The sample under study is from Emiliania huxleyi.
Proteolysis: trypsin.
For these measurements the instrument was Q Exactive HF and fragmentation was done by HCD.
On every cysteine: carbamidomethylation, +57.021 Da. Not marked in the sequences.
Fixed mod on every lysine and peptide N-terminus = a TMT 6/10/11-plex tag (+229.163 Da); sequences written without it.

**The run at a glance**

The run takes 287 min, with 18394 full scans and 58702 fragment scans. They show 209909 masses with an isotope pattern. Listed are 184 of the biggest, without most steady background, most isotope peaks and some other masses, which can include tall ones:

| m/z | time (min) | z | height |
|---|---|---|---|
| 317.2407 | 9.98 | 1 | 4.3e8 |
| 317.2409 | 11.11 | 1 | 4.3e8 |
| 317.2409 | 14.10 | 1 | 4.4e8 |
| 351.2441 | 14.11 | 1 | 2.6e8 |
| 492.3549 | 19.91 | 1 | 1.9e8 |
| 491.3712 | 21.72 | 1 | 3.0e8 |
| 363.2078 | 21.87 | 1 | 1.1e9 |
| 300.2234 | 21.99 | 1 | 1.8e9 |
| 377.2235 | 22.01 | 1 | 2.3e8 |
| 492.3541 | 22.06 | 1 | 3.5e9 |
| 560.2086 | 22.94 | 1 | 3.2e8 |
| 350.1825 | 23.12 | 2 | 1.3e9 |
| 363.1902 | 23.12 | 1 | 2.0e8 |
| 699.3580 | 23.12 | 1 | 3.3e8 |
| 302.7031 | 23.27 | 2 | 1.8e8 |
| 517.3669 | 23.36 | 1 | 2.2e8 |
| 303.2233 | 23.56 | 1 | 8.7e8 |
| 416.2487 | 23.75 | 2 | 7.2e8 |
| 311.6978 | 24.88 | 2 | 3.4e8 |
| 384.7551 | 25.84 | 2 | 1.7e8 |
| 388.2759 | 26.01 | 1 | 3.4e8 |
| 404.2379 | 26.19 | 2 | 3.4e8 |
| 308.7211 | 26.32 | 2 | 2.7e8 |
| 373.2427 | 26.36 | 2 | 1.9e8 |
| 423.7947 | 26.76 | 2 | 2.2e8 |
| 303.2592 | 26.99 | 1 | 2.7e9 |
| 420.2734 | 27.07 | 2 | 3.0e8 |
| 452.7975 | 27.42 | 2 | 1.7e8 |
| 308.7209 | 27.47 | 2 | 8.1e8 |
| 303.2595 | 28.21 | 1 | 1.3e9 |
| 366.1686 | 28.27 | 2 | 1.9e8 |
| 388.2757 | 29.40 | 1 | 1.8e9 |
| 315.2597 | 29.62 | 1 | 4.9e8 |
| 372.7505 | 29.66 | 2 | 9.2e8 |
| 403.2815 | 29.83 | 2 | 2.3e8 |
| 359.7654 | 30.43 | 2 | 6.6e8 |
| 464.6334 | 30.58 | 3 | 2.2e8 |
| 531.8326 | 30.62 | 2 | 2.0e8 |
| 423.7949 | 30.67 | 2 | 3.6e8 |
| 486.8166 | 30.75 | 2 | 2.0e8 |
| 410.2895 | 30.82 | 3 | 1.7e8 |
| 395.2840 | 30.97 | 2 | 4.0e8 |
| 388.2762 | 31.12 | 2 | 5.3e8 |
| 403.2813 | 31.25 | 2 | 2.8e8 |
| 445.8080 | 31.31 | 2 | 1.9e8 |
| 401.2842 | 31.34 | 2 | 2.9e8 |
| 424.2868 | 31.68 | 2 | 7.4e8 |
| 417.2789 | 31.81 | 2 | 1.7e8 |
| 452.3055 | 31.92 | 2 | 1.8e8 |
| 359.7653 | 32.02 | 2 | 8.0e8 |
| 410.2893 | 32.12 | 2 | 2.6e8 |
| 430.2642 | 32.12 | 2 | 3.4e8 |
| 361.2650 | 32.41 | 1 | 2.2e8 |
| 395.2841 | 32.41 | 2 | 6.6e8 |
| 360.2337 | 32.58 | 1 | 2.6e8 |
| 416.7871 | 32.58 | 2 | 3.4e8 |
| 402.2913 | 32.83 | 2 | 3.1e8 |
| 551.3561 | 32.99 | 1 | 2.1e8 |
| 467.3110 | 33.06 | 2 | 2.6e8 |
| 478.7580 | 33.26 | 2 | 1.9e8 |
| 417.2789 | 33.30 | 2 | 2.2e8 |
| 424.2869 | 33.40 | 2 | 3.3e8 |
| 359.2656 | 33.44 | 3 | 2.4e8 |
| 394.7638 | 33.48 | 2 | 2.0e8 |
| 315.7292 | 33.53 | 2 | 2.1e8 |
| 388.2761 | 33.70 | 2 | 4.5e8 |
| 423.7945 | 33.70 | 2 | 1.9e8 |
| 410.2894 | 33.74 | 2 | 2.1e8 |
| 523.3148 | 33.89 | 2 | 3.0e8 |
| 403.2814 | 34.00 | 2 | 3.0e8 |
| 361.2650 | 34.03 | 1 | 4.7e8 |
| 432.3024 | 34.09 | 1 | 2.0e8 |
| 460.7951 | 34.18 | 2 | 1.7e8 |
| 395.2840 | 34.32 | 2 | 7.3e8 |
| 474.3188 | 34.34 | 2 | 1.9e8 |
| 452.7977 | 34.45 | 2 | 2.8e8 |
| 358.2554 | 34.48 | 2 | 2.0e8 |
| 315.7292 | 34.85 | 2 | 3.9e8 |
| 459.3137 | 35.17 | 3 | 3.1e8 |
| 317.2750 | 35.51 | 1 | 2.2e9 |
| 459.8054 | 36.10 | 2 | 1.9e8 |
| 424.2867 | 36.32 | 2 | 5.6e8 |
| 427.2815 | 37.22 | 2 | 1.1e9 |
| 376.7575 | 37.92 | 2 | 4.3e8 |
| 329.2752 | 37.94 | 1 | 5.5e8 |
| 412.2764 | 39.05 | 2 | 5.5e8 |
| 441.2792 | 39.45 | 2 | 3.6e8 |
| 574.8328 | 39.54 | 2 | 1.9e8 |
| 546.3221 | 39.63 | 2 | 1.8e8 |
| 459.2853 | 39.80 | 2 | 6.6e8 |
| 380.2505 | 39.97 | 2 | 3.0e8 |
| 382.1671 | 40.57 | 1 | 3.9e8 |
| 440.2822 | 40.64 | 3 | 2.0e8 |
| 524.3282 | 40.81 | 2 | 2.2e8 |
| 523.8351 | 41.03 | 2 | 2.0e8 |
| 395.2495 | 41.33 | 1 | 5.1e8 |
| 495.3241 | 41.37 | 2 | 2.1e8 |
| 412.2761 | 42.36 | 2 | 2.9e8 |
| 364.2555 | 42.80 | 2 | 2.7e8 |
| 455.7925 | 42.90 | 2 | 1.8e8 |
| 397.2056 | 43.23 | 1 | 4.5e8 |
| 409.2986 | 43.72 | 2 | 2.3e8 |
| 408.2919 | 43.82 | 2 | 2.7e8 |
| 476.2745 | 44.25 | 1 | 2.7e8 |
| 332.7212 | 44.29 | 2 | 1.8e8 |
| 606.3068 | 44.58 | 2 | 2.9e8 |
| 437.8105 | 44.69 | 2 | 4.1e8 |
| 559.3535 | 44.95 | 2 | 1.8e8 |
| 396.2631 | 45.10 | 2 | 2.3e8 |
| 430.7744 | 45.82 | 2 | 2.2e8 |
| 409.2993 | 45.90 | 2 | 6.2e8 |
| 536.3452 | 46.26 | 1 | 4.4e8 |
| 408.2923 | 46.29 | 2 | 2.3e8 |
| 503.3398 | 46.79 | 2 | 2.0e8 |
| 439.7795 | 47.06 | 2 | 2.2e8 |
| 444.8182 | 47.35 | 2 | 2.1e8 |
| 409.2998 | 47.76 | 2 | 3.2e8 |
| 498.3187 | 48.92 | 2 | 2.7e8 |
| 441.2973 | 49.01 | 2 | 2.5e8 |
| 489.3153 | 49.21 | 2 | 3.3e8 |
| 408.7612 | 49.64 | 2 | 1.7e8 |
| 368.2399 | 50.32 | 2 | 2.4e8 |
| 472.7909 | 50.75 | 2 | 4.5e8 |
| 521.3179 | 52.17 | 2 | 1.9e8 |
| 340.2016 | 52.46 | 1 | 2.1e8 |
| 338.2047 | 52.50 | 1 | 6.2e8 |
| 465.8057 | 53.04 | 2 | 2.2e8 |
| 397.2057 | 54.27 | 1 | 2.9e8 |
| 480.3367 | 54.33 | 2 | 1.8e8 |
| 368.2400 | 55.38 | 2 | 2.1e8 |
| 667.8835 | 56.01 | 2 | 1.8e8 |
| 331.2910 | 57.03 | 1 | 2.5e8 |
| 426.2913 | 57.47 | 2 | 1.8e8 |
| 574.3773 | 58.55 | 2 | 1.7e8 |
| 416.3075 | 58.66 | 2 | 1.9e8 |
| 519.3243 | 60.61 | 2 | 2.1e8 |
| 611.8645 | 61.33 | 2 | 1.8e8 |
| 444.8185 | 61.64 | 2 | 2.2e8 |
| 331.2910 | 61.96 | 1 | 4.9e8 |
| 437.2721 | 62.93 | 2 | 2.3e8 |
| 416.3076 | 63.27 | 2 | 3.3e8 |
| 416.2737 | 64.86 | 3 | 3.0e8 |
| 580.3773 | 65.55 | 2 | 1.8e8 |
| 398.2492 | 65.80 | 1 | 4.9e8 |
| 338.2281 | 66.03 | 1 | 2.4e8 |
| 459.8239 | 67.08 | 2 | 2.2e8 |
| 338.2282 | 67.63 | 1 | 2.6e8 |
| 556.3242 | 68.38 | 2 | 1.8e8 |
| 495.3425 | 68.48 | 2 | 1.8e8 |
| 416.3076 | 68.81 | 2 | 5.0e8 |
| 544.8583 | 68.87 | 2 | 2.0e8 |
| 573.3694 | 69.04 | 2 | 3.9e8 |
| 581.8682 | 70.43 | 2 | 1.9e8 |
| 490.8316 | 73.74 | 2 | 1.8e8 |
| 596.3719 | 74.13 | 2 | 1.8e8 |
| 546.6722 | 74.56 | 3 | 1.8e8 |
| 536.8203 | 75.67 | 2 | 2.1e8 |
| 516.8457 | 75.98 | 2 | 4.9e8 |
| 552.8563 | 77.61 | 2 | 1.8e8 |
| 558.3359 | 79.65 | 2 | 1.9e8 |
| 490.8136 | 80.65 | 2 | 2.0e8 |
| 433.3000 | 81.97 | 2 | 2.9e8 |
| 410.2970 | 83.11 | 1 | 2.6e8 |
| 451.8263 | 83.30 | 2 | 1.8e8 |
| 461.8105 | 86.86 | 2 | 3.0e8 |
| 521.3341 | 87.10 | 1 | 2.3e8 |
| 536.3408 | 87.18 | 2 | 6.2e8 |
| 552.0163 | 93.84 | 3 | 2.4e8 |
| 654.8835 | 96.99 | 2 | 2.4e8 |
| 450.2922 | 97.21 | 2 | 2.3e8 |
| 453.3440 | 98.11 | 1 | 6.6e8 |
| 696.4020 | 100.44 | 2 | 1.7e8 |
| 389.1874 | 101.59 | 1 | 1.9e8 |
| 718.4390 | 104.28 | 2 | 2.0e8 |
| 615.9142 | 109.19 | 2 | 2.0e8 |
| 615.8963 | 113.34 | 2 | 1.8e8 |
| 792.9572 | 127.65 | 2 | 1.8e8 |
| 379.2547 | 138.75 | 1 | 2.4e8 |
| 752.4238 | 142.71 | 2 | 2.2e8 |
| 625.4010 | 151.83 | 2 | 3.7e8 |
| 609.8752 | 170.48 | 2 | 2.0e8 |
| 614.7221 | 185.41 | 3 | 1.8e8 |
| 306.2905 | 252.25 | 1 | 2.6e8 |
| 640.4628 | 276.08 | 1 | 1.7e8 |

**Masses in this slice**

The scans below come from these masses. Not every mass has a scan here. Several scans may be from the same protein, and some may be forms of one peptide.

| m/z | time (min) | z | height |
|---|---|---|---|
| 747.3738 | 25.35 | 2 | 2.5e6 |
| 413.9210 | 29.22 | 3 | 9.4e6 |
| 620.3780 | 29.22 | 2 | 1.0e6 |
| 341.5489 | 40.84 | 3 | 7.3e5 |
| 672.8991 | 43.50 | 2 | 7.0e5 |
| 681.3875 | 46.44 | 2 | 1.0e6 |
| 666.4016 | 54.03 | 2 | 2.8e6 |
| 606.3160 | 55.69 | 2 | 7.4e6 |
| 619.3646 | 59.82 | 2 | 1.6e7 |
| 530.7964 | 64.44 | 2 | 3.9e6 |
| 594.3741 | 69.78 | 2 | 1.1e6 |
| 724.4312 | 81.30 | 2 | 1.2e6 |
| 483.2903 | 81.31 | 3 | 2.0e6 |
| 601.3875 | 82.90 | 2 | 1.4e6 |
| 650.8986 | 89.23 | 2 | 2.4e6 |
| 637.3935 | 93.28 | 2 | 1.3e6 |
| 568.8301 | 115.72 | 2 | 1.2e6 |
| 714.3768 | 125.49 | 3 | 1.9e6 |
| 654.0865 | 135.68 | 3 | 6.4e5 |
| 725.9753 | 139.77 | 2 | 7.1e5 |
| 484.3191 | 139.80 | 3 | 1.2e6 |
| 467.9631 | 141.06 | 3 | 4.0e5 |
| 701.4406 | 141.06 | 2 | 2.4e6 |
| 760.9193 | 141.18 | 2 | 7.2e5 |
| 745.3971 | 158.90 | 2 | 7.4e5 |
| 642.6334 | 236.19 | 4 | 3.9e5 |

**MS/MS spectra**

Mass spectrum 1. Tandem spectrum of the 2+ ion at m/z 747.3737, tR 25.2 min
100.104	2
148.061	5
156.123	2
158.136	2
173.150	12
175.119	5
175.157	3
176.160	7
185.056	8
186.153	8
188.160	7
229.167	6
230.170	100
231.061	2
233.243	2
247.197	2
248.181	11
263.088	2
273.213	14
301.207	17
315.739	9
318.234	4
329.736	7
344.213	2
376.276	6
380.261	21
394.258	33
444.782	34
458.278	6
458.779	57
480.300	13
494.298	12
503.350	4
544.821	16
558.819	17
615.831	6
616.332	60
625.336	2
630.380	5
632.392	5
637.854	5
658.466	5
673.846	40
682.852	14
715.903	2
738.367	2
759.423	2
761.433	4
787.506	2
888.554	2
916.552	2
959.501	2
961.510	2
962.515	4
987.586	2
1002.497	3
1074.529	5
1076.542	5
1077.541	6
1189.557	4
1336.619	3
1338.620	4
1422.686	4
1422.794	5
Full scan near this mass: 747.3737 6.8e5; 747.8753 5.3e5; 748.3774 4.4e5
Identified fragments:
| m/z | ion |
|---|---|
| 148.061 | y(1) +E |
| 263.088 | y(2) +D |
| 301.207 | b(1) +A |
| 658.466 | b(2) +K |
| 787.506 | b(3) +E |
| 916.552 | b(4) +E |
| 458.779 | b(4)++ |
| 987.586 | b(5) +A |
| 494.298 | b(5)++ |
| 558.819 | b(6)++ +E |
| 616.332 | b(7)++ +D |
| 673.846 | b(8)++ +D |
| 273.213 | a(1) |
| 888.554 | a(4) |
| 738.367 | precursor-H2O++ |
| 230.170 | intact tag |
Candidate: AKEEAEDDE [95%]
Source protein: Uncharacterized protein (EHUX00137_LOCUS47287, A0A7S3X7V4)

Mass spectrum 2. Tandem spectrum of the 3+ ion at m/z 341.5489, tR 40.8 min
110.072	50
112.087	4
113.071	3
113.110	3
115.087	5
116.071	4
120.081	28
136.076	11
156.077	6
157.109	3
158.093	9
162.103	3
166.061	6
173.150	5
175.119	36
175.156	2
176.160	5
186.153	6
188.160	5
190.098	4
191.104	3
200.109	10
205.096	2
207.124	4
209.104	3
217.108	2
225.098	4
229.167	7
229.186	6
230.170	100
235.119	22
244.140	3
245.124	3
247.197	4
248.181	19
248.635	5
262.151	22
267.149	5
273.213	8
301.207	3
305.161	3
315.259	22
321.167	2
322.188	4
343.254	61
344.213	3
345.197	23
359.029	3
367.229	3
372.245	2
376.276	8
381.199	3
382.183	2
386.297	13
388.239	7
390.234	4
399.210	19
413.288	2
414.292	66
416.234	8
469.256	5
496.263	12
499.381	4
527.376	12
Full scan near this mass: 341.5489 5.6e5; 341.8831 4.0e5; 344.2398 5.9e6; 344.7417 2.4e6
Identified fragments:
| m/z | ion |
|---|---|
| 175.119 | y(1) +R |
| 262.151 | y(2) +S |
| 399.210 | y(3) +H |
| 200.109 | y(3)++ |
| 496.263 | y(4) +P |
| 248.635 | y(4)++ |
| 343.254 | b(1) +L |
| 414.292 | b(2) +A |
| 527.376 | b(3) +L |
| 157.109 | y(1)-H2O |
| 158.093 | y(1)-NH3 |
| 244.140 | y(2)-H2O |
| 245.124 | y(2)-NH3 |
| 381.199 | y(3)-H2O |
| 382.183 | y(3)-NH3 |
| 191.104 | y(3)-H2O++ |
| 372.245 | b(5)-H2O++ |
| 315.259 | a(1) |
| 386.297 | a(2) |
| 499.381 | a(3) |
| 207.124 | int(PH-CO) |
| 225.098 | int(HS) |
| 235.119 | int(PH) |
| 110.072 | imm H |
| 112.087 | imm R-NH3 |
| 230.170 | intact tag |
Candidate: LALPHSR [99%]
Source protein: ATP-dependent Clp protease proteolytic subunit (EMIHUDRAFT_436915, R1DIQ2)

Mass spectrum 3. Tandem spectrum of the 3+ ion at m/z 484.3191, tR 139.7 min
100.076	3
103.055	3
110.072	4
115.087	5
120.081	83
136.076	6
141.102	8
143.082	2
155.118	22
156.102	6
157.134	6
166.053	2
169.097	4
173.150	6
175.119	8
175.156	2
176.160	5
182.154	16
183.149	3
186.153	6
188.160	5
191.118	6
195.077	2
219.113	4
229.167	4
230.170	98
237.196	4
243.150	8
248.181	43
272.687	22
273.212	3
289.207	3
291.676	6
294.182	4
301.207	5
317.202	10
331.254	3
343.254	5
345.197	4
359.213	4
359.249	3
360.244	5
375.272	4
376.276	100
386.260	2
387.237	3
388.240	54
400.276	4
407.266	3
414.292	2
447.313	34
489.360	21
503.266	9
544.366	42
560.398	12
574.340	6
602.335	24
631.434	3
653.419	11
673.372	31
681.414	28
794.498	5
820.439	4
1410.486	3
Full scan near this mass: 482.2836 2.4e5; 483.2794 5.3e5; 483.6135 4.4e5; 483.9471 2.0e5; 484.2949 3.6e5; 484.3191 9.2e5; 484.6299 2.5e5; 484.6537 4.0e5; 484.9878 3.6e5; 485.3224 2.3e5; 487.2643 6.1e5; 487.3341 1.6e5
Identified fragments:
| m/z | ion |
|---|---|
| 376.276 | y(1) +K |
| 447.313 | y(2) +A |
| 544.366 | y(3) +P |
| 272.687 | y(3)++ |
| 317.202 | b(1) +S |
| 388.240 | b(2) +A |
| 681.414 | b(5) +PPV |
| 794.498 | b(6) +L |
| 359.249 | y(1)-NH3 |
| 289.207 | a(1) |
| 360.244 | a(2) |
| 653.419 | a(5) |
| 294.182 | int(PPV) |
| 407.266 | int(PPVL) |
| 230.170 | intact tag |
Candidate: SAPPVLLPAK [99%]
Source protein: RRM domain-containing protein (EMIHUDRAFT_352461, R1DE30)

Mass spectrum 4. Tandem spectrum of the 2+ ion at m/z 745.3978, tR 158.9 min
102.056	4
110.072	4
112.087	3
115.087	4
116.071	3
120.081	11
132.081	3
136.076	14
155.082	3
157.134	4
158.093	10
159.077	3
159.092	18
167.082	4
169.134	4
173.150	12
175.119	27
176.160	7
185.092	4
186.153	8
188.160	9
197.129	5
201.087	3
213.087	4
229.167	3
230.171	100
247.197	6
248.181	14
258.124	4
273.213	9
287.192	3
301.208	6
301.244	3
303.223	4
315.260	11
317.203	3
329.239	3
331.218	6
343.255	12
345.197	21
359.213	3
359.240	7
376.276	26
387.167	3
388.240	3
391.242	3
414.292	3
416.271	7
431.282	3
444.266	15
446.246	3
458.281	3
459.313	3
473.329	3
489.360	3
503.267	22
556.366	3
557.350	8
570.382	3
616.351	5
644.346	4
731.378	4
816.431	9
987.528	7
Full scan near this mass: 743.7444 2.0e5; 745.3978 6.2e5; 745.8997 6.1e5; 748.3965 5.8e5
Identified fragments:
| m/z | ion |
|---|---|
| 175.119 | y(1) +R |
| 359.240 | y(3) +AL |
| 987.528 | y(8) |
| 331.218 | b(1) +T |
| 388.240 | b(2) +G |
| 503.267 | b(3) +D |
| 616.351 | b(4) +I |
| 816.431 | b(6) +EA |
| 158.093 | y(1)-NH3 |
| 303.223 | a(1) |
| 387.167 | int(EAW) |
| 102.056 | imm E |
| 112.087 | imm R-NH3 |
| 159.092 | imm W |
| 230.171 | intact tag |
Candidate: TGDIEAWEALR [85%]; or another sequence or form [15%]
Source protein: Clathrin light chain (EHUX00137_LOCUS21894, A0A7S3WGL2)

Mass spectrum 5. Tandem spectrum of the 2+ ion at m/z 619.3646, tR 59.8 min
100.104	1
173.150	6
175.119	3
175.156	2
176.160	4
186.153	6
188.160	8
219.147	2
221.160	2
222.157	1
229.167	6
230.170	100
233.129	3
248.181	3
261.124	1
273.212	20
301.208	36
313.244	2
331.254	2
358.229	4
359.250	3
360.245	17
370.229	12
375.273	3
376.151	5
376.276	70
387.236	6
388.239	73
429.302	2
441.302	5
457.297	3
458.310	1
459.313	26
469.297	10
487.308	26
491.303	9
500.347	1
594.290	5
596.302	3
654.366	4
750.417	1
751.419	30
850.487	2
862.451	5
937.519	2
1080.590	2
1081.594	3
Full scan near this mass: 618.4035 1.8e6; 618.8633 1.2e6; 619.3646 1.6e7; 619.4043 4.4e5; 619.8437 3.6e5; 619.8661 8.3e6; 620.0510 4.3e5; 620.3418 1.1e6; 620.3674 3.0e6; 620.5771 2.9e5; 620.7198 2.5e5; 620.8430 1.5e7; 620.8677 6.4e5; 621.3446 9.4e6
Identified fragments:
| m/z | ion |
|---|---|
| 376.276 | y(1) +K |
| 491.303 | y(2) +D |
| 654.366 | y(3) +Y |
| 751.419 | y(4) +P |
| 850.487 | y(5) +V |
| 937.519 | y(6) +S |
| 301.208 | b(1) +A |
| 388.239 | b(2) +S |
| 487.308 | b(3) +V |
| 862.451 | b(6) +PYD |
| 359.250 | y(1)-NH3 |
| 370.229 | b(2)-H2O |
| 469.297 | b(3)-H2O |
| 273.212 | a(1) |
| 360.245 | a(2) |
| 459.313 | a(3) |
| 233.129 | int(PY-CO) |
| 261.124 | int(PY) |
| 376.151 | int(PYD) |
| 230.170 | intact tag |
Candidate: ASVPYDK [95%]
Source protein: Uncharacterized protein (EHUX00137_LOCUS47287, A0A7S3X7V4)

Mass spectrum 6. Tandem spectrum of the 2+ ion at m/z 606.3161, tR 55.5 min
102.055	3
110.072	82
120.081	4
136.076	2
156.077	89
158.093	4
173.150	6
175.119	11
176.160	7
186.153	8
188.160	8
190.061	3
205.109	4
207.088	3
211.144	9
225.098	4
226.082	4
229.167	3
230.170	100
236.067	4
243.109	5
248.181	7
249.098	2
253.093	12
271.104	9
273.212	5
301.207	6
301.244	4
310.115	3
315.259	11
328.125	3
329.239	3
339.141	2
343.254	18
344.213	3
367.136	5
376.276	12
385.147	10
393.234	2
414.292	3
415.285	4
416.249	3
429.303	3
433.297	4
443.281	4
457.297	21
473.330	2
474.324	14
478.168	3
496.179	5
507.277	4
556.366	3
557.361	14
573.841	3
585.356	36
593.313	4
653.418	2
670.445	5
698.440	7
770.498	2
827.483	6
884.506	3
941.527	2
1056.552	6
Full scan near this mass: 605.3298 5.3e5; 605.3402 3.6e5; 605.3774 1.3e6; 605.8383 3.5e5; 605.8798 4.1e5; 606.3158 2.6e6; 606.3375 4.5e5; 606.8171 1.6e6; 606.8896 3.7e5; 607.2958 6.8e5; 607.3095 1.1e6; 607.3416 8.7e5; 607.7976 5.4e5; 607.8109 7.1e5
Identified fragments:
| m/z | ion |
|---|---|
| 156.077 | y(1) +H |
| 271.104 | y(2) +D |
| 328.125 | y(3) +G |
| 385.147 | y(4) +G |
| 343.254 | b(1) +L |
| 457.297 | b(2) +N |
| 585.356 | b(3) +Q |
| 698.440 | b(4) +I |
| 827.483 | b(5) +E |
| 884.506 | b(6) +G |
| 941.527 | b(7) +G |
| 1056.552 | b(8) +D |
| 253.093 | y(2)-H2O |
| 310.115 | y(3)-H2O |
| 367.136 | y(4)-H2O |
| 496.179 | y(5)-H2O |
| 315.259 | a(1) |
| 429.303 | a(2) |
| 557.361 | a(3) |
| 670.445 | a(4) |
| 243.109 | int(NQ) |
| 102.055 | imm E |
| 110.072 | imm H |
| 230.170 | intact tag |
Candidate: LNQIEGGDH [99%]
Source protein: Uncharacterized protein (EHUX00137_LOCUS43899, R1D6F5)

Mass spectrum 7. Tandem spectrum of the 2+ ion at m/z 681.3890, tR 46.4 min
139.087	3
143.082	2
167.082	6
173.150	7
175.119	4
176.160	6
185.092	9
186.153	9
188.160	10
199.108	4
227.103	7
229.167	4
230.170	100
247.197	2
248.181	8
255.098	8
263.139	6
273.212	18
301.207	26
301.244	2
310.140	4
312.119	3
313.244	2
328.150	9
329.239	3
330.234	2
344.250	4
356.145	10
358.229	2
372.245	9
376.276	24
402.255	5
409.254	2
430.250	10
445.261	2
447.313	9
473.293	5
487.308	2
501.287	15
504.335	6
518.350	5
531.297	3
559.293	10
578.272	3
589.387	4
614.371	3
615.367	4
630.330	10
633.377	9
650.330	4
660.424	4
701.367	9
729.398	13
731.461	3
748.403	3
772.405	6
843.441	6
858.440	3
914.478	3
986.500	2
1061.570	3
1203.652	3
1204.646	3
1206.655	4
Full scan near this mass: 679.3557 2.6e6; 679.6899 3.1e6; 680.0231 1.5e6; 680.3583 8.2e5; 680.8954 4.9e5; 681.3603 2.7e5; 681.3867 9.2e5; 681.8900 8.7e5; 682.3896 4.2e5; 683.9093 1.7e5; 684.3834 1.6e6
Identified fragments:
| m/z | ion |
|---|---|
| 376.276 | y(1) +K |
| 504.335 | y(2) +Q |
| 633.377 | y(3) +E |
| 748.403 | y(4) +D |
| 1061.570 | y(7) +AEI |
| 301.207 | b(1) +A |
| 372.245 | b(2) +A |
| 501.287 | b(3) +E |
| 614.371 | b(4) +I |
| 729.398 | b(5) +D |
| 858.440 | b(6) +E |
| 986.500 | b(7) +Q |
| 487.308 | y(2)-NH3 |
| 615.367 | y(3)-H2O |
| 273.212 | a(1) |
| 344.250 | a(2) |
| 473.293 | a(3) |
| 230.170 | intact tag |
Candidate: AAEIDEQK [99%]
Source protein: Nucleoside-diphosphate kinase (EHUX00137_LOCUS652, A0A7S3RDP3)

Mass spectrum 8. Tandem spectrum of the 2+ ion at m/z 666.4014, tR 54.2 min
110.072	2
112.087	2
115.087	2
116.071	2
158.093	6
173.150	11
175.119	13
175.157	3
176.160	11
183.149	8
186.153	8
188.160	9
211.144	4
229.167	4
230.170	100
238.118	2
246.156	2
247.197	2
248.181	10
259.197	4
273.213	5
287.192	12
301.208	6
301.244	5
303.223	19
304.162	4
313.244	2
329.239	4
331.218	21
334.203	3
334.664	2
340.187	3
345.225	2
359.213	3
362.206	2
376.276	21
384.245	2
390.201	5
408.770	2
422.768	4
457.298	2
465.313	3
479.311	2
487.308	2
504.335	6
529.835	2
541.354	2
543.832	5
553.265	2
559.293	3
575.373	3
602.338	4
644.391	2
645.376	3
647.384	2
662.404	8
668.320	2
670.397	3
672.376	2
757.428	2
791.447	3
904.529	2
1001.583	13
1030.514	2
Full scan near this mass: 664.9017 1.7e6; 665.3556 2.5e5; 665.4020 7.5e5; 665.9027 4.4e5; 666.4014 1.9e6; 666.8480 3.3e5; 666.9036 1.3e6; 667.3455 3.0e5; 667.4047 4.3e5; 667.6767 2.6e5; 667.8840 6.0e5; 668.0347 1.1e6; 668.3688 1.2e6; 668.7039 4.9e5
Identified fragments:
| m/z | ion |
|---|---|
| 376.276 | y(1) +K |
| 504.335 | y(2) +Q |
| 575.373 | y(3) +A |
| 662.404 | y(4) +S |
| 791.447 | y(5) +E |
| 904.529 | y(6) +L |
| 1001.583 | y(7) +P |
| 331.218 | b(1) +T |
| 541.354 | b(3) +PL |
| 670.397 | b(4) +E |
| 757.428 | b(5) +S |
| 487.308 | y(2)-NH3 |
| 644.391 | y(4)-H2O |
| 645.376 | y(4)-NH3 |
| 303.223 | a(1) |
| 340.187 | int(PLE) |
| 230.170 | intact tag |
Candidate: TPLESAQK [99%]
Source protein: Uncharacterized protein (EMIHUDRAFT_205831, R1ERY6)

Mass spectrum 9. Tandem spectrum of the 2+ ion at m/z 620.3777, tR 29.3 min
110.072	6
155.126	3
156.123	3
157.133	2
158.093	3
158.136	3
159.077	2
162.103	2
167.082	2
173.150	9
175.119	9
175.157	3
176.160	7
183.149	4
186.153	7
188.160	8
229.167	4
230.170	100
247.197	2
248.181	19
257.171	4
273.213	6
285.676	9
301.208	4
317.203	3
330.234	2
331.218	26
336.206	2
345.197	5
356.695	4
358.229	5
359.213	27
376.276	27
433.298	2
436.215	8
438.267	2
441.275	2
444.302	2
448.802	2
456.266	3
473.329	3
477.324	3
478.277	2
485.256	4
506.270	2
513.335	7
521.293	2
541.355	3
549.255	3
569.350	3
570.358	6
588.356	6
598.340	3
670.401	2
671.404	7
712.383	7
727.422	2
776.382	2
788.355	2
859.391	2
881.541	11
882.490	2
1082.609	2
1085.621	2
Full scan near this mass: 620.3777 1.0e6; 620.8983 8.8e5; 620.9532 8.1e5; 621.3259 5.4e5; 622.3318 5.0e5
Identified fragments:
| m/z | ion |
|---|---|
| 376.276 | y(1) +K |
| 513.335 | y(2) +H |
| 570.358 | y(3) +G |
| 671.404 | y(4) +T |
| 336.206 | y(4)++ |
| 881.541 | y(6) +PI |
| 441.275 | y(6)++ |
| 359.213 | b(1) +E |
| 456.266 | b(2) +P |
| 569.350 | b(3) +I |
| 670.401 | b(4) +T |
| 727.422 | b(5) +G |
| 331.218 | a(1) |
| 541.355 | a(3) |
| 506.270 | int(PITGH) |
| 110.072 | imm H |
| 230.170 | intact tag |
Candidate: EPITGHK [99%]
Source protein: Uncharacterized protein (EHUX00137_LOCUS43899, R1D6F5)

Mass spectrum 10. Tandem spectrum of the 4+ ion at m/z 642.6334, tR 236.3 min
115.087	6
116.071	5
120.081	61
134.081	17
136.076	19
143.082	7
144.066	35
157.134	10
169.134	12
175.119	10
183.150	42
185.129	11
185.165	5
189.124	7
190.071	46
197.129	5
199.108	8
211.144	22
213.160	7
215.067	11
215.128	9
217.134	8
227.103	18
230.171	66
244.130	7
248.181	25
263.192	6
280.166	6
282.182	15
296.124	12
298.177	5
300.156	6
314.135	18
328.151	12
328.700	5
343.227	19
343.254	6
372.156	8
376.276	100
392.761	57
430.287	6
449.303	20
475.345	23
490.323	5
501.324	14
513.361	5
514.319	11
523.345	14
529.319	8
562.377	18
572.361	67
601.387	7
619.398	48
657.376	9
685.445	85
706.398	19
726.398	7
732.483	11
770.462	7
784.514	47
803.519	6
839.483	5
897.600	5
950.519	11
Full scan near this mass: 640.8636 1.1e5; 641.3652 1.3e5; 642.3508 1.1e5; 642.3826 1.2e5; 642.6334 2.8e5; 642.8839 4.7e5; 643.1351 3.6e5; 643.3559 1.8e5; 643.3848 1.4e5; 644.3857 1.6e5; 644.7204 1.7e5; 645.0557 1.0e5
Identified fragments: none made
Candidate: unknown

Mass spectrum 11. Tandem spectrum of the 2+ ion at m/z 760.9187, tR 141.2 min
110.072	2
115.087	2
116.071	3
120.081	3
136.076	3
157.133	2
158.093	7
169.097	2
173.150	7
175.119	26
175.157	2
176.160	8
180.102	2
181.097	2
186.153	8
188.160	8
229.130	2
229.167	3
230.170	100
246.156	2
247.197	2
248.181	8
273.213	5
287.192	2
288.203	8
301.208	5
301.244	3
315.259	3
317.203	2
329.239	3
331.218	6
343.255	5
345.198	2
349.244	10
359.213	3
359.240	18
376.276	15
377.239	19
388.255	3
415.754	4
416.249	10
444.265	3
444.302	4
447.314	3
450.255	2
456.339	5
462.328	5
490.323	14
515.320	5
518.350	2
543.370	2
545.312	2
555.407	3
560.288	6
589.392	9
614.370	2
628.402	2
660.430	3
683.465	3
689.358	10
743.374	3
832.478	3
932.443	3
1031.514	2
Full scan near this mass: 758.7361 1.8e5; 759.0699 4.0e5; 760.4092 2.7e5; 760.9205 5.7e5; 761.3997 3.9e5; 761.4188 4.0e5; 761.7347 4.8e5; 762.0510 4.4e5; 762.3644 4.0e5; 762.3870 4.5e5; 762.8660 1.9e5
Identified fragments:
| m/z | ion |
|---|---|
| 175.119 | y(1) +R |
| 246.156 | y(2) +A |
| 359.240 | y(3) +L |
| 689.358 | y(7) |
| 932.443 | y(10) +AGD |
| 1031.514 | y(11) +V |
| 377.239 | b(1) +F |
| 490.323 | b(2) +L |
| 589.392 | b(3) +V |
| 660.430 | b(4) +A |
| 832.478 | b(6) +GD |
| 158.093 | y(1)-NH3 |
| 229.130 | y(2)-NH3 |
| 349.244 | a(1) |
| 462.328 | a(2) |
| 120.081 | imm F |
| 230.170 | intact tag |
Candidate: FLVAGDTGGDLAR [99%]
Source protein: Cwf19-like C-terminal domain-containing protein (EHUX00137_LOCUS25449, A0A7S3SRE9)

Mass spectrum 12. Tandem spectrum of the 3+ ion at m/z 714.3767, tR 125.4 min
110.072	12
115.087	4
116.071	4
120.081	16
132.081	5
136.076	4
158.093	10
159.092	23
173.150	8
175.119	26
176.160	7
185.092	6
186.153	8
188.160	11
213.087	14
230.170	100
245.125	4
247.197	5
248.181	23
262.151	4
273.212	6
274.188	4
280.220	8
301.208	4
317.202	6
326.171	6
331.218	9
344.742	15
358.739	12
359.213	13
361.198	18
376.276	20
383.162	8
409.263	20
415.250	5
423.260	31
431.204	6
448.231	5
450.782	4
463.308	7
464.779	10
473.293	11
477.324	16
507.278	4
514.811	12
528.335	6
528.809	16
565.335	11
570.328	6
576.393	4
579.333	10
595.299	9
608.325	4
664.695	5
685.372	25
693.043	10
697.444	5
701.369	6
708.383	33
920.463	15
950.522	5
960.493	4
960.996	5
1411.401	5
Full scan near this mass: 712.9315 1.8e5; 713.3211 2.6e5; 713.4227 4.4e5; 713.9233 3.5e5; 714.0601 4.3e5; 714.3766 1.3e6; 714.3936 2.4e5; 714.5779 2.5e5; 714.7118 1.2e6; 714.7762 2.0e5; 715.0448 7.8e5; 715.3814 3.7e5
Identified fragments:
| m/z | ion |
|---|---|
| 175.119 | y(1) +R |
| 262.151 | y(2) +S |
| 448.231 | y(3) +W |
| 595.299 | y(4) +F |
| 708.383 | y(5) +I |
| 920.463 | y(7) +PD |
| 358.739 | b(2)++ +KE |
| 423.260 | b(3)++ +E |
| 158.093 | y(1)-NH3 |
| 245.125 | y(2)-NH3 |
| 431.204 | y(3)-NH3 |
| 693.043 | precursor-CH4SO+++ |
| 326.171 | int(PDI) |
| 120.081 | imm F |
| 159.092 | imm W |
| 230.170 | intact tag |
Candidate: KEEM(ox)QTPDIFWSR [99%]
Source protein: Uncharacterized protein (EHUX00137_LOCUS43899, R1D6F5)

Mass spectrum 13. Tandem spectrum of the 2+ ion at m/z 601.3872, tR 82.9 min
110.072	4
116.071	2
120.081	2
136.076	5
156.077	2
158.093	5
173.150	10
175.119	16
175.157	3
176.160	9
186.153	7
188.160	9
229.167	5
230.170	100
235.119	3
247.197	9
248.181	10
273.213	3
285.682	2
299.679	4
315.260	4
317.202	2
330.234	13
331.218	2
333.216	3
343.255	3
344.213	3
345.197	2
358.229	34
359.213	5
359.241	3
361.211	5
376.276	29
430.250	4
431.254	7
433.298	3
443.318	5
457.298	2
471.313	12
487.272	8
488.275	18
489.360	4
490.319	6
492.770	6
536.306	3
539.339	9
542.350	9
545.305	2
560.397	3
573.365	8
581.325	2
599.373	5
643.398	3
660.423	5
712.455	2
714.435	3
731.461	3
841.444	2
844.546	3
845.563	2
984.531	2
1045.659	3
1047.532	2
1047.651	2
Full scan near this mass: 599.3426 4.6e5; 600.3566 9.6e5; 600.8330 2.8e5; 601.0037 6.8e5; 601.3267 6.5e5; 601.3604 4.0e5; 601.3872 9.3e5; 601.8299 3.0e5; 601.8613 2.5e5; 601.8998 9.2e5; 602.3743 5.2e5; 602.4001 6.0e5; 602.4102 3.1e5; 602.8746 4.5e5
Identified fragments:
| m/z | ion |
|---|---|
| 376.276 | y(1) +K |
| 433.298 | y(2) +G |
| 490.319 | y(3) +G |
| 660.423 | y(5) +GL |
| 731.461 | y(6) +A |
| 844.546 | y(7) +L |
| 358.229 | b(1) +Q |
| 471.313 | b(2) +L |
| 542.350 | b(3) +A |
| 599.373 | b(4) +G |
| 712.455 | b(5) +L |
| 643.398 | y(5)-NH3 |
| 714.435 | y(6)-NH3 |
| 330.234 | a(1) |
| 443.318 | a(2) |
| 230.170 | intact tag |
Candidate: QLAGLGGK [99%]
Source protein: Uncharacterized protein (EHUX00137_LOCUS45505, A0A7S3TWN4)

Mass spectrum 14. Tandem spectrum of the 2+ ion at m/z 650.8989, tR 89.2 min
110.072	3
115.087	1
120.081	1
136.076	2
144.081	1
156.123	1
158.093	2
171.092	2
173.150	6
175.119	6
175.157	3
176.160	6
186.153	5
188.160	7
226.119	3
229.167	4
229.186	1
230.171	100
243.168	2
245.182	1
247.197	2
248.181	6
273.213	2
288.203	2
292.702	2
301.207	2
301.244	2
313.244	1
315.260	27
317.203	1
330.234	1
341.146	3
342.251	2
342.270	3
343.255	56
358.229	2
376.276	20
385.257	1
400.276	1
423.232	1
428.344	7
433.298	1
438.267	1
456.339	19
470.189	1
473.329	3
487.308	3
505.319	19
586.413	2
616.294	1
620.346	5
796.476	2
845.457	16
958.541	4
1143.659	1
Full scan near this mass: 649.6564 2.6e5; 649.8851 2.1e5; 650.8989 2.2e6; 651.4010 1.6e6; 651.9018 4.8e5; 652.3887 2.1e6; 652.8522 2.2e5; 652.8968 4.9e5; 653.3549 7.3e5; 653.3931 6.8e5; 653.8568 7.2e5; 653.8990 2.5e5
Identified fragments:
| m/z | ion |
|---|---|
| 376.276 | y(1) +K |
| 505.319 | y(2) +E |
| 620.346 | y(3) +D |
| 845.457 | y(5) +PQ |
| 423.232 | y(5)++ |
| 958.541 | y(6) +L |
| 343.255 | b(1) +L |
| 456.339 | b(2) +L |
| 796.476 | b(5) +PQD |
| 487.308 | y(2)-H2O |
| 315.260 | a(1) |
| 428.344 | a(2) |
| 226.119 | int(PQ) |
| 341.146 | int(PQD) |
| 470.189 | int(PQDE) |
| 230.171 | intact tag |
Candidate: LLPQDEK [98%]
Source protein: RRM domain-containing protein (EMIHUDRAFT_352461, R1DE30)

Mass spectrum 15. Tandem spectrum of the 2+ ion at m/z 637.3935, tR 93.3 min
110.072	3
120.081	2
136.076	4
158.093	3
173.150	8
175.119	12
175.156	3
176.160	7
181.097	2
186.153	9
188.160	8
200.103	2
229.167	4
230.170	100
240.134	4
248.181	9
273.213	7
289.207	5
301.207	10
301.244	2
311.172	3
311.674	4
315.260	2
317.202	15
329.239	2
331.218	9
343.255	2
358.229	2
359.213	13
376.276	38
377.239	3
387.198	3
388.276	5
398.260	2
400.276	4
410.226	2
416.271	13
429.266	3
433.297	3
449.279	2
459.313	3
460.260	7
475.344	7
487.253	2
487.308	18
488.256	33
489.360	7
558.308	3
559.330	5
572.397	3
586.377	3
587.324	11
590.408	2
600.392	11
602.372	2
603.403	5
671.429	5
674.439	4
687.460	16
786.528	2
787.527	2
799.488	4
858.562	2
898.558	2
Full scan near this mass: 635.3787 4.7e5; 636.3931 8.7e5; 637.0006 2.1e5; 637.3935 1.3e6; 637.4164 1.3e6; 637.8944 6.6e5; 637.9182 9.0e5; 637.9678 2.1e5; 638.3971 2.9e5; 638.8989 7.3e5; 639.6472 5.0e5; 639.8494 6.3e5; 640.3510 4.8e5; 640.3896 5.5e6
Identified fragments:
| m/z | ion |
|---|---|
| 376.276 | y(1) +K |
| 489.360 | y(2) +L |
| 590.408 | y(3) +T |
| 687.460 | y(4) +P |
| 786.528 | y(5) +V |
| 359.213 | b(1) +E |
| 488.256 | b(2) +E |
| 587.324 | b(3) +V |
| 572.397 | y(3)-H2O |
| 449.279 | y(6)-H2O++ |
| 331.218 | a(1) |
| 460.260 | a(2) |
| 559.330 | a(3) |
| 230.170 | intact tag |
Candidate: EEVPTLK [85%]; or another sequence or form [15%]
Source protein: Uncharacterized protein (EHUX00137_LOCUS45505, A0A7S3TWN4)
Likely also present: SVALAQVK [z=2] - b(2) 416.271, y(2) 475.344, b(3) 487.308, b(4) 600.392, y(3) 603.403, b(5) 671.429, y(4) 674.439, y(5) 787.527, b(6) 799.488, y(6) 858.562, b(7) 898.558

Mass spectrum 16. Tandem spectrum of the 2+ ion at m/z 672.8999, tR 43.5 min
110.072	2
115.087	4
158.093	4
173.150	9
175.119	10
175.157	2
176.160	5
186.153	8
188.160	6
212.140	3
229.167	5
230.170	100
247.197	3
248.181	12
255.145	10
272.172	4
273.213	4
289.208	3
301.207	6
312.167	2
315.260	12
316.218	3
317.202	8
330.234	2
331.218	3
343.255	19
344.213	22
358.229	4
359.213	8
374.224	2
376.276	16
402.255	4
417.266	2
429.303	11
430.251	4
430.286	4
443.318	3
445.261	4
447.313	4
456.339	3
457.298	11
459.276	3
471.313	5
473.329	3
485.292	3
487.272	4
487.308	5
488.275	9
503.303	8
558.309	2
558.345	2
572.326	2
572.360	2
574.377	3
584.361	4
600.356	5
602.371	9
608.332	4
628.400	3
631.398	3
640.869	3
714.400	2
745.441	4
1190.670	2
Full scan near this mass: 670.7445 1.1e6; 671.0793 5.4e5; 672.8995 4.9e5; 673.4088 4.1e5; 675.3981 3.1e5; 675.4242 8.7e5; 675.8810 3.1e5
Identified fragments:
| m/z | ion |
|---|---|
| 376.276 | y(1) +K |
| 447.313 | y(2) +A |
| 631.398 | y(4) +PS |
| 745.441 | y(6) +GG |
| 343.255 | b(1) +L |
| 471.313 | b(2) +Q |
| 600.356 | b(3) +E |
| 714.400 | b(5) +GG |
| 429.303 | y(2)-H2O |
| 430.286 | y(2)-NH3 |
| 315.260 | a(1) |
| 443.318 | a(2) |
| 572.360 | a(3) |
| 230.170 | intact tag |
Candidate: LQEGGPSAK [99%]
Source protein: Uncharacterized protein (EHUX00137_LOCUS32324, A0A7S3WS52)

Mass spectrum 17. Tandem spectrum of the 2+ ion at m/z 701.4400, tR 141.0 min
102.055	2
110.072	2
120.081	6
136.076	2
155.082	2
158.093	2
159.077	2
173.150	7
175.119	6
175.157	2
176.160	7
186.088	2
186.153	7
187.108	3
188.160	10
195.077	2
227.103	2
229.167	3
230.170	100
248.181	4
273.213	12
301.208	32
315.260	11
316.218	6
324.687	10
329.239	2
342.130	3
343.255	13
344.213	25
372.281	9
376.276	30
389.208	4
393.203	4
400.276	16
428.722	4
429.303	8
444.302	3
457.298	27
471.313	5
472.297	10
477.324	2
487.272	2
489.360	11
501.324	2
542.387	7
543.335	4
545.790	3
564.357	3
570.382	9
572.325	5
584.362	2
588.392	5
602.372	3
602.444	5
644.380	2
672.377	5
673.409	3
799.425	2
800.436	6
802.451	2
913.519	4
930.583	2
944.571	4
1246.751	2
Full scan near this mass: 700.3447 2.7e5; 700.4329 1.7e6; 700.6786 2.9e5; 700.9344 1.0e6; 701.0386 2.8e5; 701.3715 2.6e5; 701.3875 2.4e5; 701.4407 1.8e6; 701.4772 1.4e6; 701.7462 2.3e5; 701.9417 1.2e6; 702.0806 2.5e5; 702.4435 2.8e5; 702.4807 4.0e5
Identified fragments:
| m/z | ion |
|---|---|
| 376.276 | y(1) +K |
| 489.360 | y(2) +L |
| 602.444 | y(3) +I |
| 930.583 | y(6) +AEQ |
| 343.255 | b(1) +I |
| 472.297 | b(2) +E |
| 543.335 | b(3) +A |
| 672.377 | b(4) +E |
| 800.436 | b(5) +Q |
| 913.519 | b(6) +I |
| 315.260 | a(1) |
| 444.302 | a(2) |
| 644.380 | a(4) |
| 102.055 | imm E |
| 230.170 | intact tag |
Candidate: IEAEQILK [99%]
Source protein: ATP-dependent Clp protease proteolytic subunit (EMIHUDRAFT_436915, R1DIQ2)

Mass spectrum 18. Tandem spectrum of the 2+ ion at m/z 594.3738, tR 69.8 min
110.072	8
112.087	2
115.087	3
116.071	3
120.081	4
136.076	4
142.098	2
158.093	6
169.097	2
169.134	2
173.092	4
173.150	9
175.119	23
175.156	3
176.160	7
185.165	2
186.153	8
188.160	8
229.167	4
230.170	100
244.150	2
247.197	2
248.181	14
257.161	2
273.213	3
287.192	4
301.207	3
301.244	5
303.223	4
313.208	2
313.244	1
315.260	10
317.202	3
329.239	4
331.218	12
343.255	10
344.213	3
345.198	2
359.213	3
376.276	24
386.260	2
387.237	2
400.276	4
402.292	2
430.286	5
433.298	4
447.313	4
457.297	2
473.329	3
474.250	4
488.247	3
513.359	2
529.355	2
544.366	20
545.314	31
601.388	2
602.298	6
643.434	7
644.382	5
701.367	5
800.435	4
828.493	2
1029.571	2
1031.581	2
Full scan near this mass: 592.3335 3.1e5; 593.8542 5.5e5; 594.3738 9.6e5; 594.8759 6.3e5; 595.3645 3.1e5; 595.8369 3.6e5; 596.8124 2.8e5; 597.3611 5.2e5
Identified fragments:
| m/z | ion |
|---|---|
| 376.276 | y(1) +K |
| 447.313 | y(2) +A |
| 544.366 | y(3) +P |
| 643.434 | y(4) +V |
| 331.218 | b(1) +T |
| 430.286 | b(2) +V |
| 545.314 | b(3) +D |
| 644.382 | b(4) +V |
| 303.223 | a(1) |
| 402.292 | a(2) |
| 230.170 | intact tag |
Candidate: TVDVPAK [90%]
Source protein: Uncharacterized protein (EHUX00137_LOCUS37773, A0A7S3TFQ5)

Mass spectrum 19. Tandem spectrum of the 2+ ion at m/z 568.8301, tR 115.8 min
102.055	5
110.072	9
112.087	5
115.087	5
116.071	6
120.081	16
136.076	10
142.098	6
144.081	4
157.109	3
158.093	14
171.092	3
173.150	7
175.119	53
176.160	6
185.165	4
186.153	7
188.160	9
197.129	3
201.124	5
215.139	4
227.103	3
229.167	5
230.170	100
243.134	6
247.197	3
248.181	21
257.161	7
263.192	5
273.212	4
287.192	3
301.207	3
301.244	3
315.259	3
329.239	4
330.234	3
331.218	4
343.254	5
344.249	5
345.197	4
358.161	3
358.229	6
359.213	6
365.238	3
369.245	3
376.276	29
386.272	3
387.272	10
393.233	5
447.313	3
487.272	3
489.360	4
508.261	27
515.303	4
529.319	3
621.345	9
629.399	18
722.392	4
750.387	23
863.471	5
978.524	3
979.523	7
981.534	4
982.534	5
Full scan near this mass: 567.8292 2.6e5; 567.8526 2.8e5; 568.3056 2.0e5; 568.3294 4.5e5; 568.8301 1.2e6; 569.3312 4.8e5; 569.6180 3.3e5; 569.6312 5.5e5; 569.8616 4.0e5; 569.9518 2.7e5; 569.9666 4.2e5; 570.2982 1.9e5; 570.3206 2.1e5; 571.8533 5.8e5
Identified fragments:
| m/z | ion |
|---|---|
| 175.119 | y(1) +R |
| 387.272 | y(3) +IV |
| 629.399 | y(5) +IE |
| 393.233 | b(1) +Y |
| 508.261 | b(2) +D |
| 621.345 | b(3) +I |
| 750.387 | b(4) +E |
| 863.471 | b(5) +I |
| 157.109 | y(1)-H2O |
| 158.093 | y(1)-NH3 |
| 257.161 | y(2)-NH3 |
| 365.238 | a(1) |
| 722.392 | a(4) |
| 358.161 | int(DIE) |
| 102.055 | imm E |
| 112.087 | imm R-NH3 |
| 136.076 | imm Y |
| 230.170 | intact tag |
Candidate: YDIEIVR [95%]
Source protein: peptidylprolyl isomerase (EHUX00137_LOCUS35040, A0A7S3TAK1)

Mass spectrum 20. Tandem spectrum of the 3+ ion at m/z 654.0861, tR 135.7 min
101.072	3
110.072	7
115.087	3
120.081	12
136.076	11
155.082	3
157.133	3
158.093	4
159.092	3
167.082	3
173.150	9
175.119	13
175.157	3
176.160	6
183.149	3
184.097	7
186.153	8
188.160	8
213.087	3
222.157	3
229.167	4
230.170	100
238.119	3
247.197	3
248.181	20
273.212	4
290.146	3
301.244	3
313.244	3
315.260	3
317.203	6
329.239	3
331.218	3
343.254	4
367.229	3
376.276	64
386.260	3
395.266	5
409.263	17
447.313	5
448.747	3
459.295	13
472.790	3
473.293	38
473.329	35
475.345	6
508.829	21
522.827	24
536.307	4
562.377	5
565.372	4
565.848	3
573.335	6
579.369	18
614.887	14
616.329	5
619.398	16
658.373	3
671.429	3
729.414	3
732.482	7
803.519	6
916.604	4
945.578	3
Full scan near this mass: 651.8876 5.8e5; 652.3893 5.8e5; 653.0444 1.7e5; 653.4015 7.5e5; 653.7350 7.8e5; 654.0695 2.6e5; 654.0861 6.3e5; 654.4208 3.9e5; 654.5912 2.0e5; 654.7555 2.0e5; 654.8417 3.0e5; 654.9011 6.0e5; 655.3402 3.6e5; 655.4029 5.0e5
Identified fragments:
| m/z | ion |
|---|---|
| 376.276 | y(1) +K |
| 475.345 | y(2) +V |
| 562.377 | y(3) +S |
| 619.398 | y(4) +G |
| 732.482 | y(5) +L |
| 803.519 | y(6) +A |
| 916.604 | y(7) +L |
| 331.218 | b(1) +T |
| 409.263 | b(3)++ +KE |
| 945.578 | b(4) +Q |
| 473.293 | b(4)++ |
| 522.827 | b(5)++ +V |
| 579.369 | b(6)++ +L |
| 614.887 | b(7)++ +A |
| 671.429 | b(8)++ +L |
| 101.072 | imm Q |
| 230.170 | intact tag |
Candidate: TKEQVLALGSVK [99%]
Source protein: Uncharacterized protein (EHUX00137_LOCUS45505, A0A7S3TWN4)

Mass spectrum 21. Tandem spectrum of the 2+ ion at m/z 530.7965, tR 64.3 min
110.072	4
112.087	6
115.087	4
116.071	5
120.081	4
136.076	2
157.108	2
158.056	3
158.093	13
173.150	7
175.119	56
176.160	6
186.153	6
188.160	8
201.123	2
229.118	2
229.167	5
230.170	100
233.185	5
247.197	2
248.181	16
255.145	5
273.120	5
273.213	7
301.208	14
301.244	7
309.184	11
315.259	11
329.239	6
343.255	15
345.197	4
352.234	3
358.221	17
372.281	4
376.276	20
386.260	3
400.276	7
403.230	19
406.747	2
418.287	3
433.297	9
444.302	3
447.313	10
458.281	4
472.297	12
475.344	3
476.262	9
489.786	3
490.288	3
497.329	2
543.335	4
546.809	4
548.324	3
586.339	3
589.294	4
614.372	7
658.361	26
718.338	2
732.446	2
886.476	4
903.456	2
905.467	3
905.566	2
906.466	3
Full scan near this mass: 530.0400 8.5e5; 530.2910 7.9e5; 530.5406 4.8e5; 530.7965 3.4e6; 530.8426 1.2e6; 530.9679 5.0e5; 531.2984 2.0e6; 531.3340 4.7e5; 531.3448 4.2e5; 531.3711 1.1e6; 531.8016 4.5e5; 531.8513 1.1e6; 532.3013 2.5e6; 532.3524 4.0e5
Identified fragments:
| m/z | ion |
|---|---|
| 175.119 | y(1) +R |
| 403.230 | y(3) +LD |
| 589.294 | y(5) +AD |
| 718.338 | y(6) +E |
| 343.255 | b(1) +I |
| 472.297 | b(2) +E |
| 543.335 | b(3) +A |
| 658.361 | b(4) +D |
| 886.476 | b(6) +LD |
| 157.108 | y(1)-H2O |
| 158.093 | y(1)-NH3 |
| 273.120 | y(2)-NH3 |
| 315.259 | a(1) |
| 444.302 | a(2) |
| 112.087 | imm R-NH3 |
| 230.170 | intact tag |
Candidate: IEADLDR [35%]; or another sequence or form [65%]
Source protein: ATP-dependent Clp protease proteolytic subunit (EMIHUDRAFT_436915, R1DIQ2), if the peptide is right

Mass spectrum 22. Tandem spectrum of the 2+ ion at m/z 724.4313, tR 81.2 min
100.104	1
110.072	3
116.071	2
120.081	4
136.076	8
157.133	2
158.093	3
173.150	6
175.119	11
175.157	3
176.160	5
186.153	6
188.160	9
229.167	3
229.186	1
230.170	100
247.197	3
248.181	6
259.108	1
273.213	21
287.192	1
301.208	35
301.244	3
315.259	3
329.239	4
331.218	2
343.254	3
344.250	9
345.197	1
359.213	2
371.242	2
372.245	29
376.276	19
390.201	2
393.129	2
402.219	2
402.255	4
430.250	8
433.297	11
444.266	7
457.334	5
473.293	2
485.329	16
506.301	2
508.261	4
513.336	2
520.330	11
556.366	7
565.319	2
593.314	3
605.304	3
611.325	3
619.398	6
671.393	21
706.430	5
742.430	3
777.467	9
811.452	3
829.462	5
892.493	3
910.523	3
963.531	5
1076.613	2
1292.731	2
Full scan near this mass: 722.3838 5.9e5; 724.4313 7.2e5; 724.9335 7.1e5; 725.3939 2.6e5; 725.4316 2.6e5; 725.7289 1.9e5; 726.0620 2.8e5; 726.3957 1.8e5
Identified fragments:
| m/z | ion |
|---|---|
| 376.276 | y(1) +K |
| 433.297 | y(2) +G |
| 520.330 | y(3) +S |
| 619.398 | y(4) +V |
| 706.430 | y(5) +S |
| 777.467 | y(6) +A |
| 892.493 | y(7) +D |
| 963.531 | y(8) +A |
| 1076.613 | y(9) +L |
| 301.208 | b(1) +A |
| 372.245 | b(2) +A |
| 485.329 | b(3) +L |
| 556.366 | b(4) +A |
| 671.393 | b(5) +D |
| 742.430 | b(6) +A |
| 829.462 | b(7) +S |
| 565.319 | y(10)-H2O++ |
| 811.452 | b(7)-H2O |
| 910.523 | b(8)-H2O |
| 273.213 | a(1) |
| 344.250 | a(2) |
| 457.334 | a(3) |
| 230.170 | intact tag |
Candidate: AALADASVSGK [99%]
Source protein: Uncharacterized protein (EHUX00137_LOCUS45505, A0A7S3TWN4)

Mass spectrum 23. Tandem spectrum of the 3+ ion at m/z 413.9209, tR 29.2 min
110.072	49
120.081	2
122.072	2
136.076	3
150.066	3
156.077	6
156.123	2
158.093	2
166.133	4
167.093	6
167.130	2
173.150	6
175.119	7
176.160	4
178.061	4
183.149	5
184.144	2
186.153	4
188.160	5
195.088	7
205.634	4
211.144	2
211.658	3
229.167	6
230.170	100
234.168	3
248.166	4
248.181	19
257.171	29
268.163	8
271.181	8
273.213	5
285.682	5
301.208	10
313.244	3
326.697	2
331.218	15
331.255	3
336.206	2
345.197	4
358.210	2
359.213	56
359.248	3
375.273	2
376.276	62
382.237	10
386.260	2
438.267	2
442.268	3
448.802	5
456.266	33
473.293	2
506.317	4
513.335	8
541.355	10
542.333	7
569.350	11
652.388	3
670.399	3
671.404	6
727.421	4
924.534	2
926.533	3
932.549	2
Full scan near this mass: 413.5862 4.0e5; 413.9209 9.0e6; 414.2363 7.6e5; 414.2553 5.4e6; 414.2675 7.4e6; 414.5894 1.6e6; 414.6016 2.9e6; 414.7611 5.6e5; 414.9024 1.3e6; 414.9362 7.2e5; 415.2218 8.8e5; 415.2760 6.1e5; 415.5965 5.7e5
The same neutral mass as scan 9, at another charge and at about the same time. Shared peaks include scan 9's b(2), b(3), b(4), b(5), y(1), y(2), y(4) and y(4)++.
Identified fragments:
| m/z | ion |
|---|---|
| 376.276 | y(1) +K |
| 513.335 | y(2) +H |
| 257.171 | y(2)++ |
| 285.682 | y(3)++ +G |
| 671.404 | y(4) +T |
| 336.206 | y(4)++ |
| 359.213 | b(1) +E |
| 456.266 | b(2) +P |
| 569.350 | b(3) +I |
| 670.399 | b(4) +T |
| 727.421 | b(5) +G |
| 359.248 | y(1)-NH3 |
| 652.388 | b(4)-H2O |
| 331.218 | a(1) |
| 541.355 | a(3) |
| 167.093 | int(GH-CO) |
| 183.149 | int(PI-CO) |
| 195.088 | int(GH) |
| 211.144 | int(PI) |
| 110.072 | imm H |
| 230.170 | intact tag |
Candidate: EPITGHK [99%]
Source protein: Uncharacterized protein (EHUX00137_LOCUS43899, R1D6F5)

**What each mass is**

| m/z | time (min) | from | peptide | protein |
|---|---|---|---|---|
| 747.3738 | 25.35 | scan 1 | AKEEAEDDE | Uncharacterized protein (A0A7S3X7V4) |
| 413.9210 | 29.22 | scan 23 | EPITGHK | Uncharacterized protein (R1D6F5) |
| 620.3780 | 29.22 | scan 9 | EPITGHK | Uncharacterized protein (R1D6F5) |
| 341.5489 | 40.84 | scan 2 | LALPHSR | ATP-dependent Clp protease proteolytic subunit (R1DIQ2) |
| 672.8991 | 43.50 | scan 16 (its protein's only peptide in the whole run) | LQEGGPSAK | Uncharacterized protein (A0A7S3WS52) (rests on one peptide) |
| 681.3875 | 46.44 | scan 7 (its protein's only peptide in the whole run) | AAEIDEQK | Nucleoside-diphosphate kinase (A0A7S3RDP3) (rests on one peptide) |
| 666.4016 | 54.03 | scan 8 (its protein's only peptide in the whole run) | TPLESAQK | Uncharacterized protein (R1ERY6) (rests on one peptide) |
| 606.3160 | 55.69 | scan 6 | LNQIEGGDH | Uncharacterized protein (R1D6F5) |
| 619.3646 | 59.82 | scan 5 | ASVPYDK | Uncharacterized protein (A0A7S3X7V4) |
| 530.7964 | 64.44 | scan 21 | IEADLDR (only a guess) | ATP-dependent Clp protease proteolytic subunit (R1DIQ2), if the peptide is right |
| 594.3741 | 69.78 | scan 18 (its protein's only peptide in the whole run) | TVDVPAK | Uncharacterized protein (A0A7S3TFQ5) (rests on one peptide) |
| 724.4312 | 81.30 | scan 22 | AALADASVSGK | Uncharacterized protein (A0A7S3TWN4) |
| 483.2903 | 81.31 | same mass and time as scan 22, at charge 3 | AALADASVSGK | Uncharacterized protein (A0A7S3TWN4) |
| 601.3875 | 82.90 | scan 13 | QLAGLGGK | Uncharacterized protein (A0A7S3TWN4) |
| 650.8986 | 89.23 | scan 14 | LLPQDEK | RRM domain-containing protein (R1DE30) |
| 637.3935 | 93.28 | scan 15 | EEVPTLK | Uncharacterized protein (A0A7S3TWN4) |
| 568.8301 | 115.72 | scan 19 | YDIEIVR | peptidylprolyl isomerase (A0A7S3TAK1) |
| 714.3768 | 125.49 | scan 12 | KEEM(ox)QTPDIFWSR | Uncharacterized protein (R1D6F5) |
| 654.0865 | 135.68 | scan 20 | TKEQVLALGSVK | Uncharacterized protein (A0A7S3TWN4) |
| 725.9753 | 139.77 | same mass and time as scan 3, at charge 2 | SAPPVLLPAK | RRM domain-containing protein (R1DE30) |
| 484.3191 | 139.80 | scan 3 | SAPPVLLPAK | RRM domain-containing protein (R1DE30) |
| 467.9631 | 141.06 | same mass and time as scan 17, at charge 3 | IEAEQILK | ATP-dependent Clp protease proteolytic subunit (R1DIQ2) |
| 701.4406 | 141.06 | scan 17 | IEAEQILK | ATP-dependent Clp protease proteolytic subunit (R1DIQ2) |
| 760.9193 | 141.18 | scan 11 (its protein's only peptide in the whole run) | FLVAGDTGGDLAR | Cwf19-like C-terminal domain-containing protein (A0A7S3SRE9) (rests on one peptide) |
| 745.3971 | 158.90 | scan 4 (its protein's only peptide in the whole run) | TGDIEAWEALR | Clathrin light chain (A0A7S3WGL2) (rests on one peptide) |
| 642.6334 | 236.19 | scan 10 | no label | - |

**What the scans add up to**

- Scans 1 and 5: 2 peptides of Uncharacterized protein (EHUX00137_LOCUS47287, A0A7S3X7V4). These scans cover residues 38-44 and 104-112 of its 112 residues.
- Scans 2 and 17: 2 peptides of ATP-dependent Clp protease proteolytic subunit (EMIHUDRAFT_436915, R1DIQ2). These scans cover residues 153-159 and 178-185 of its 239 residues. Scan 21 may belong here too.
- Scans 3 and 14: 2 peptides of RRM domain-containing protein (EMIHUDRAFT_352461, R1DE30). These scans cover residues 27-36 and 289-295 of its 295 residues.
- Scans 6, 9, 12 and 23: 3 peptides of Uncharacterized protein (EHUX00137_LOCUS43899, R1D6F5). These scans cover residues 48-67 and 113-121 of its 121 residues.
- Scans 13, 15, 20 and 22: 4 peptides of Uncharacterized protein (EHUX00137_LOCUS45505, A0A7S3TWN4). These scans cover residues 565-575, 607-618, 845-852 and 889-895 of its 1169 residues.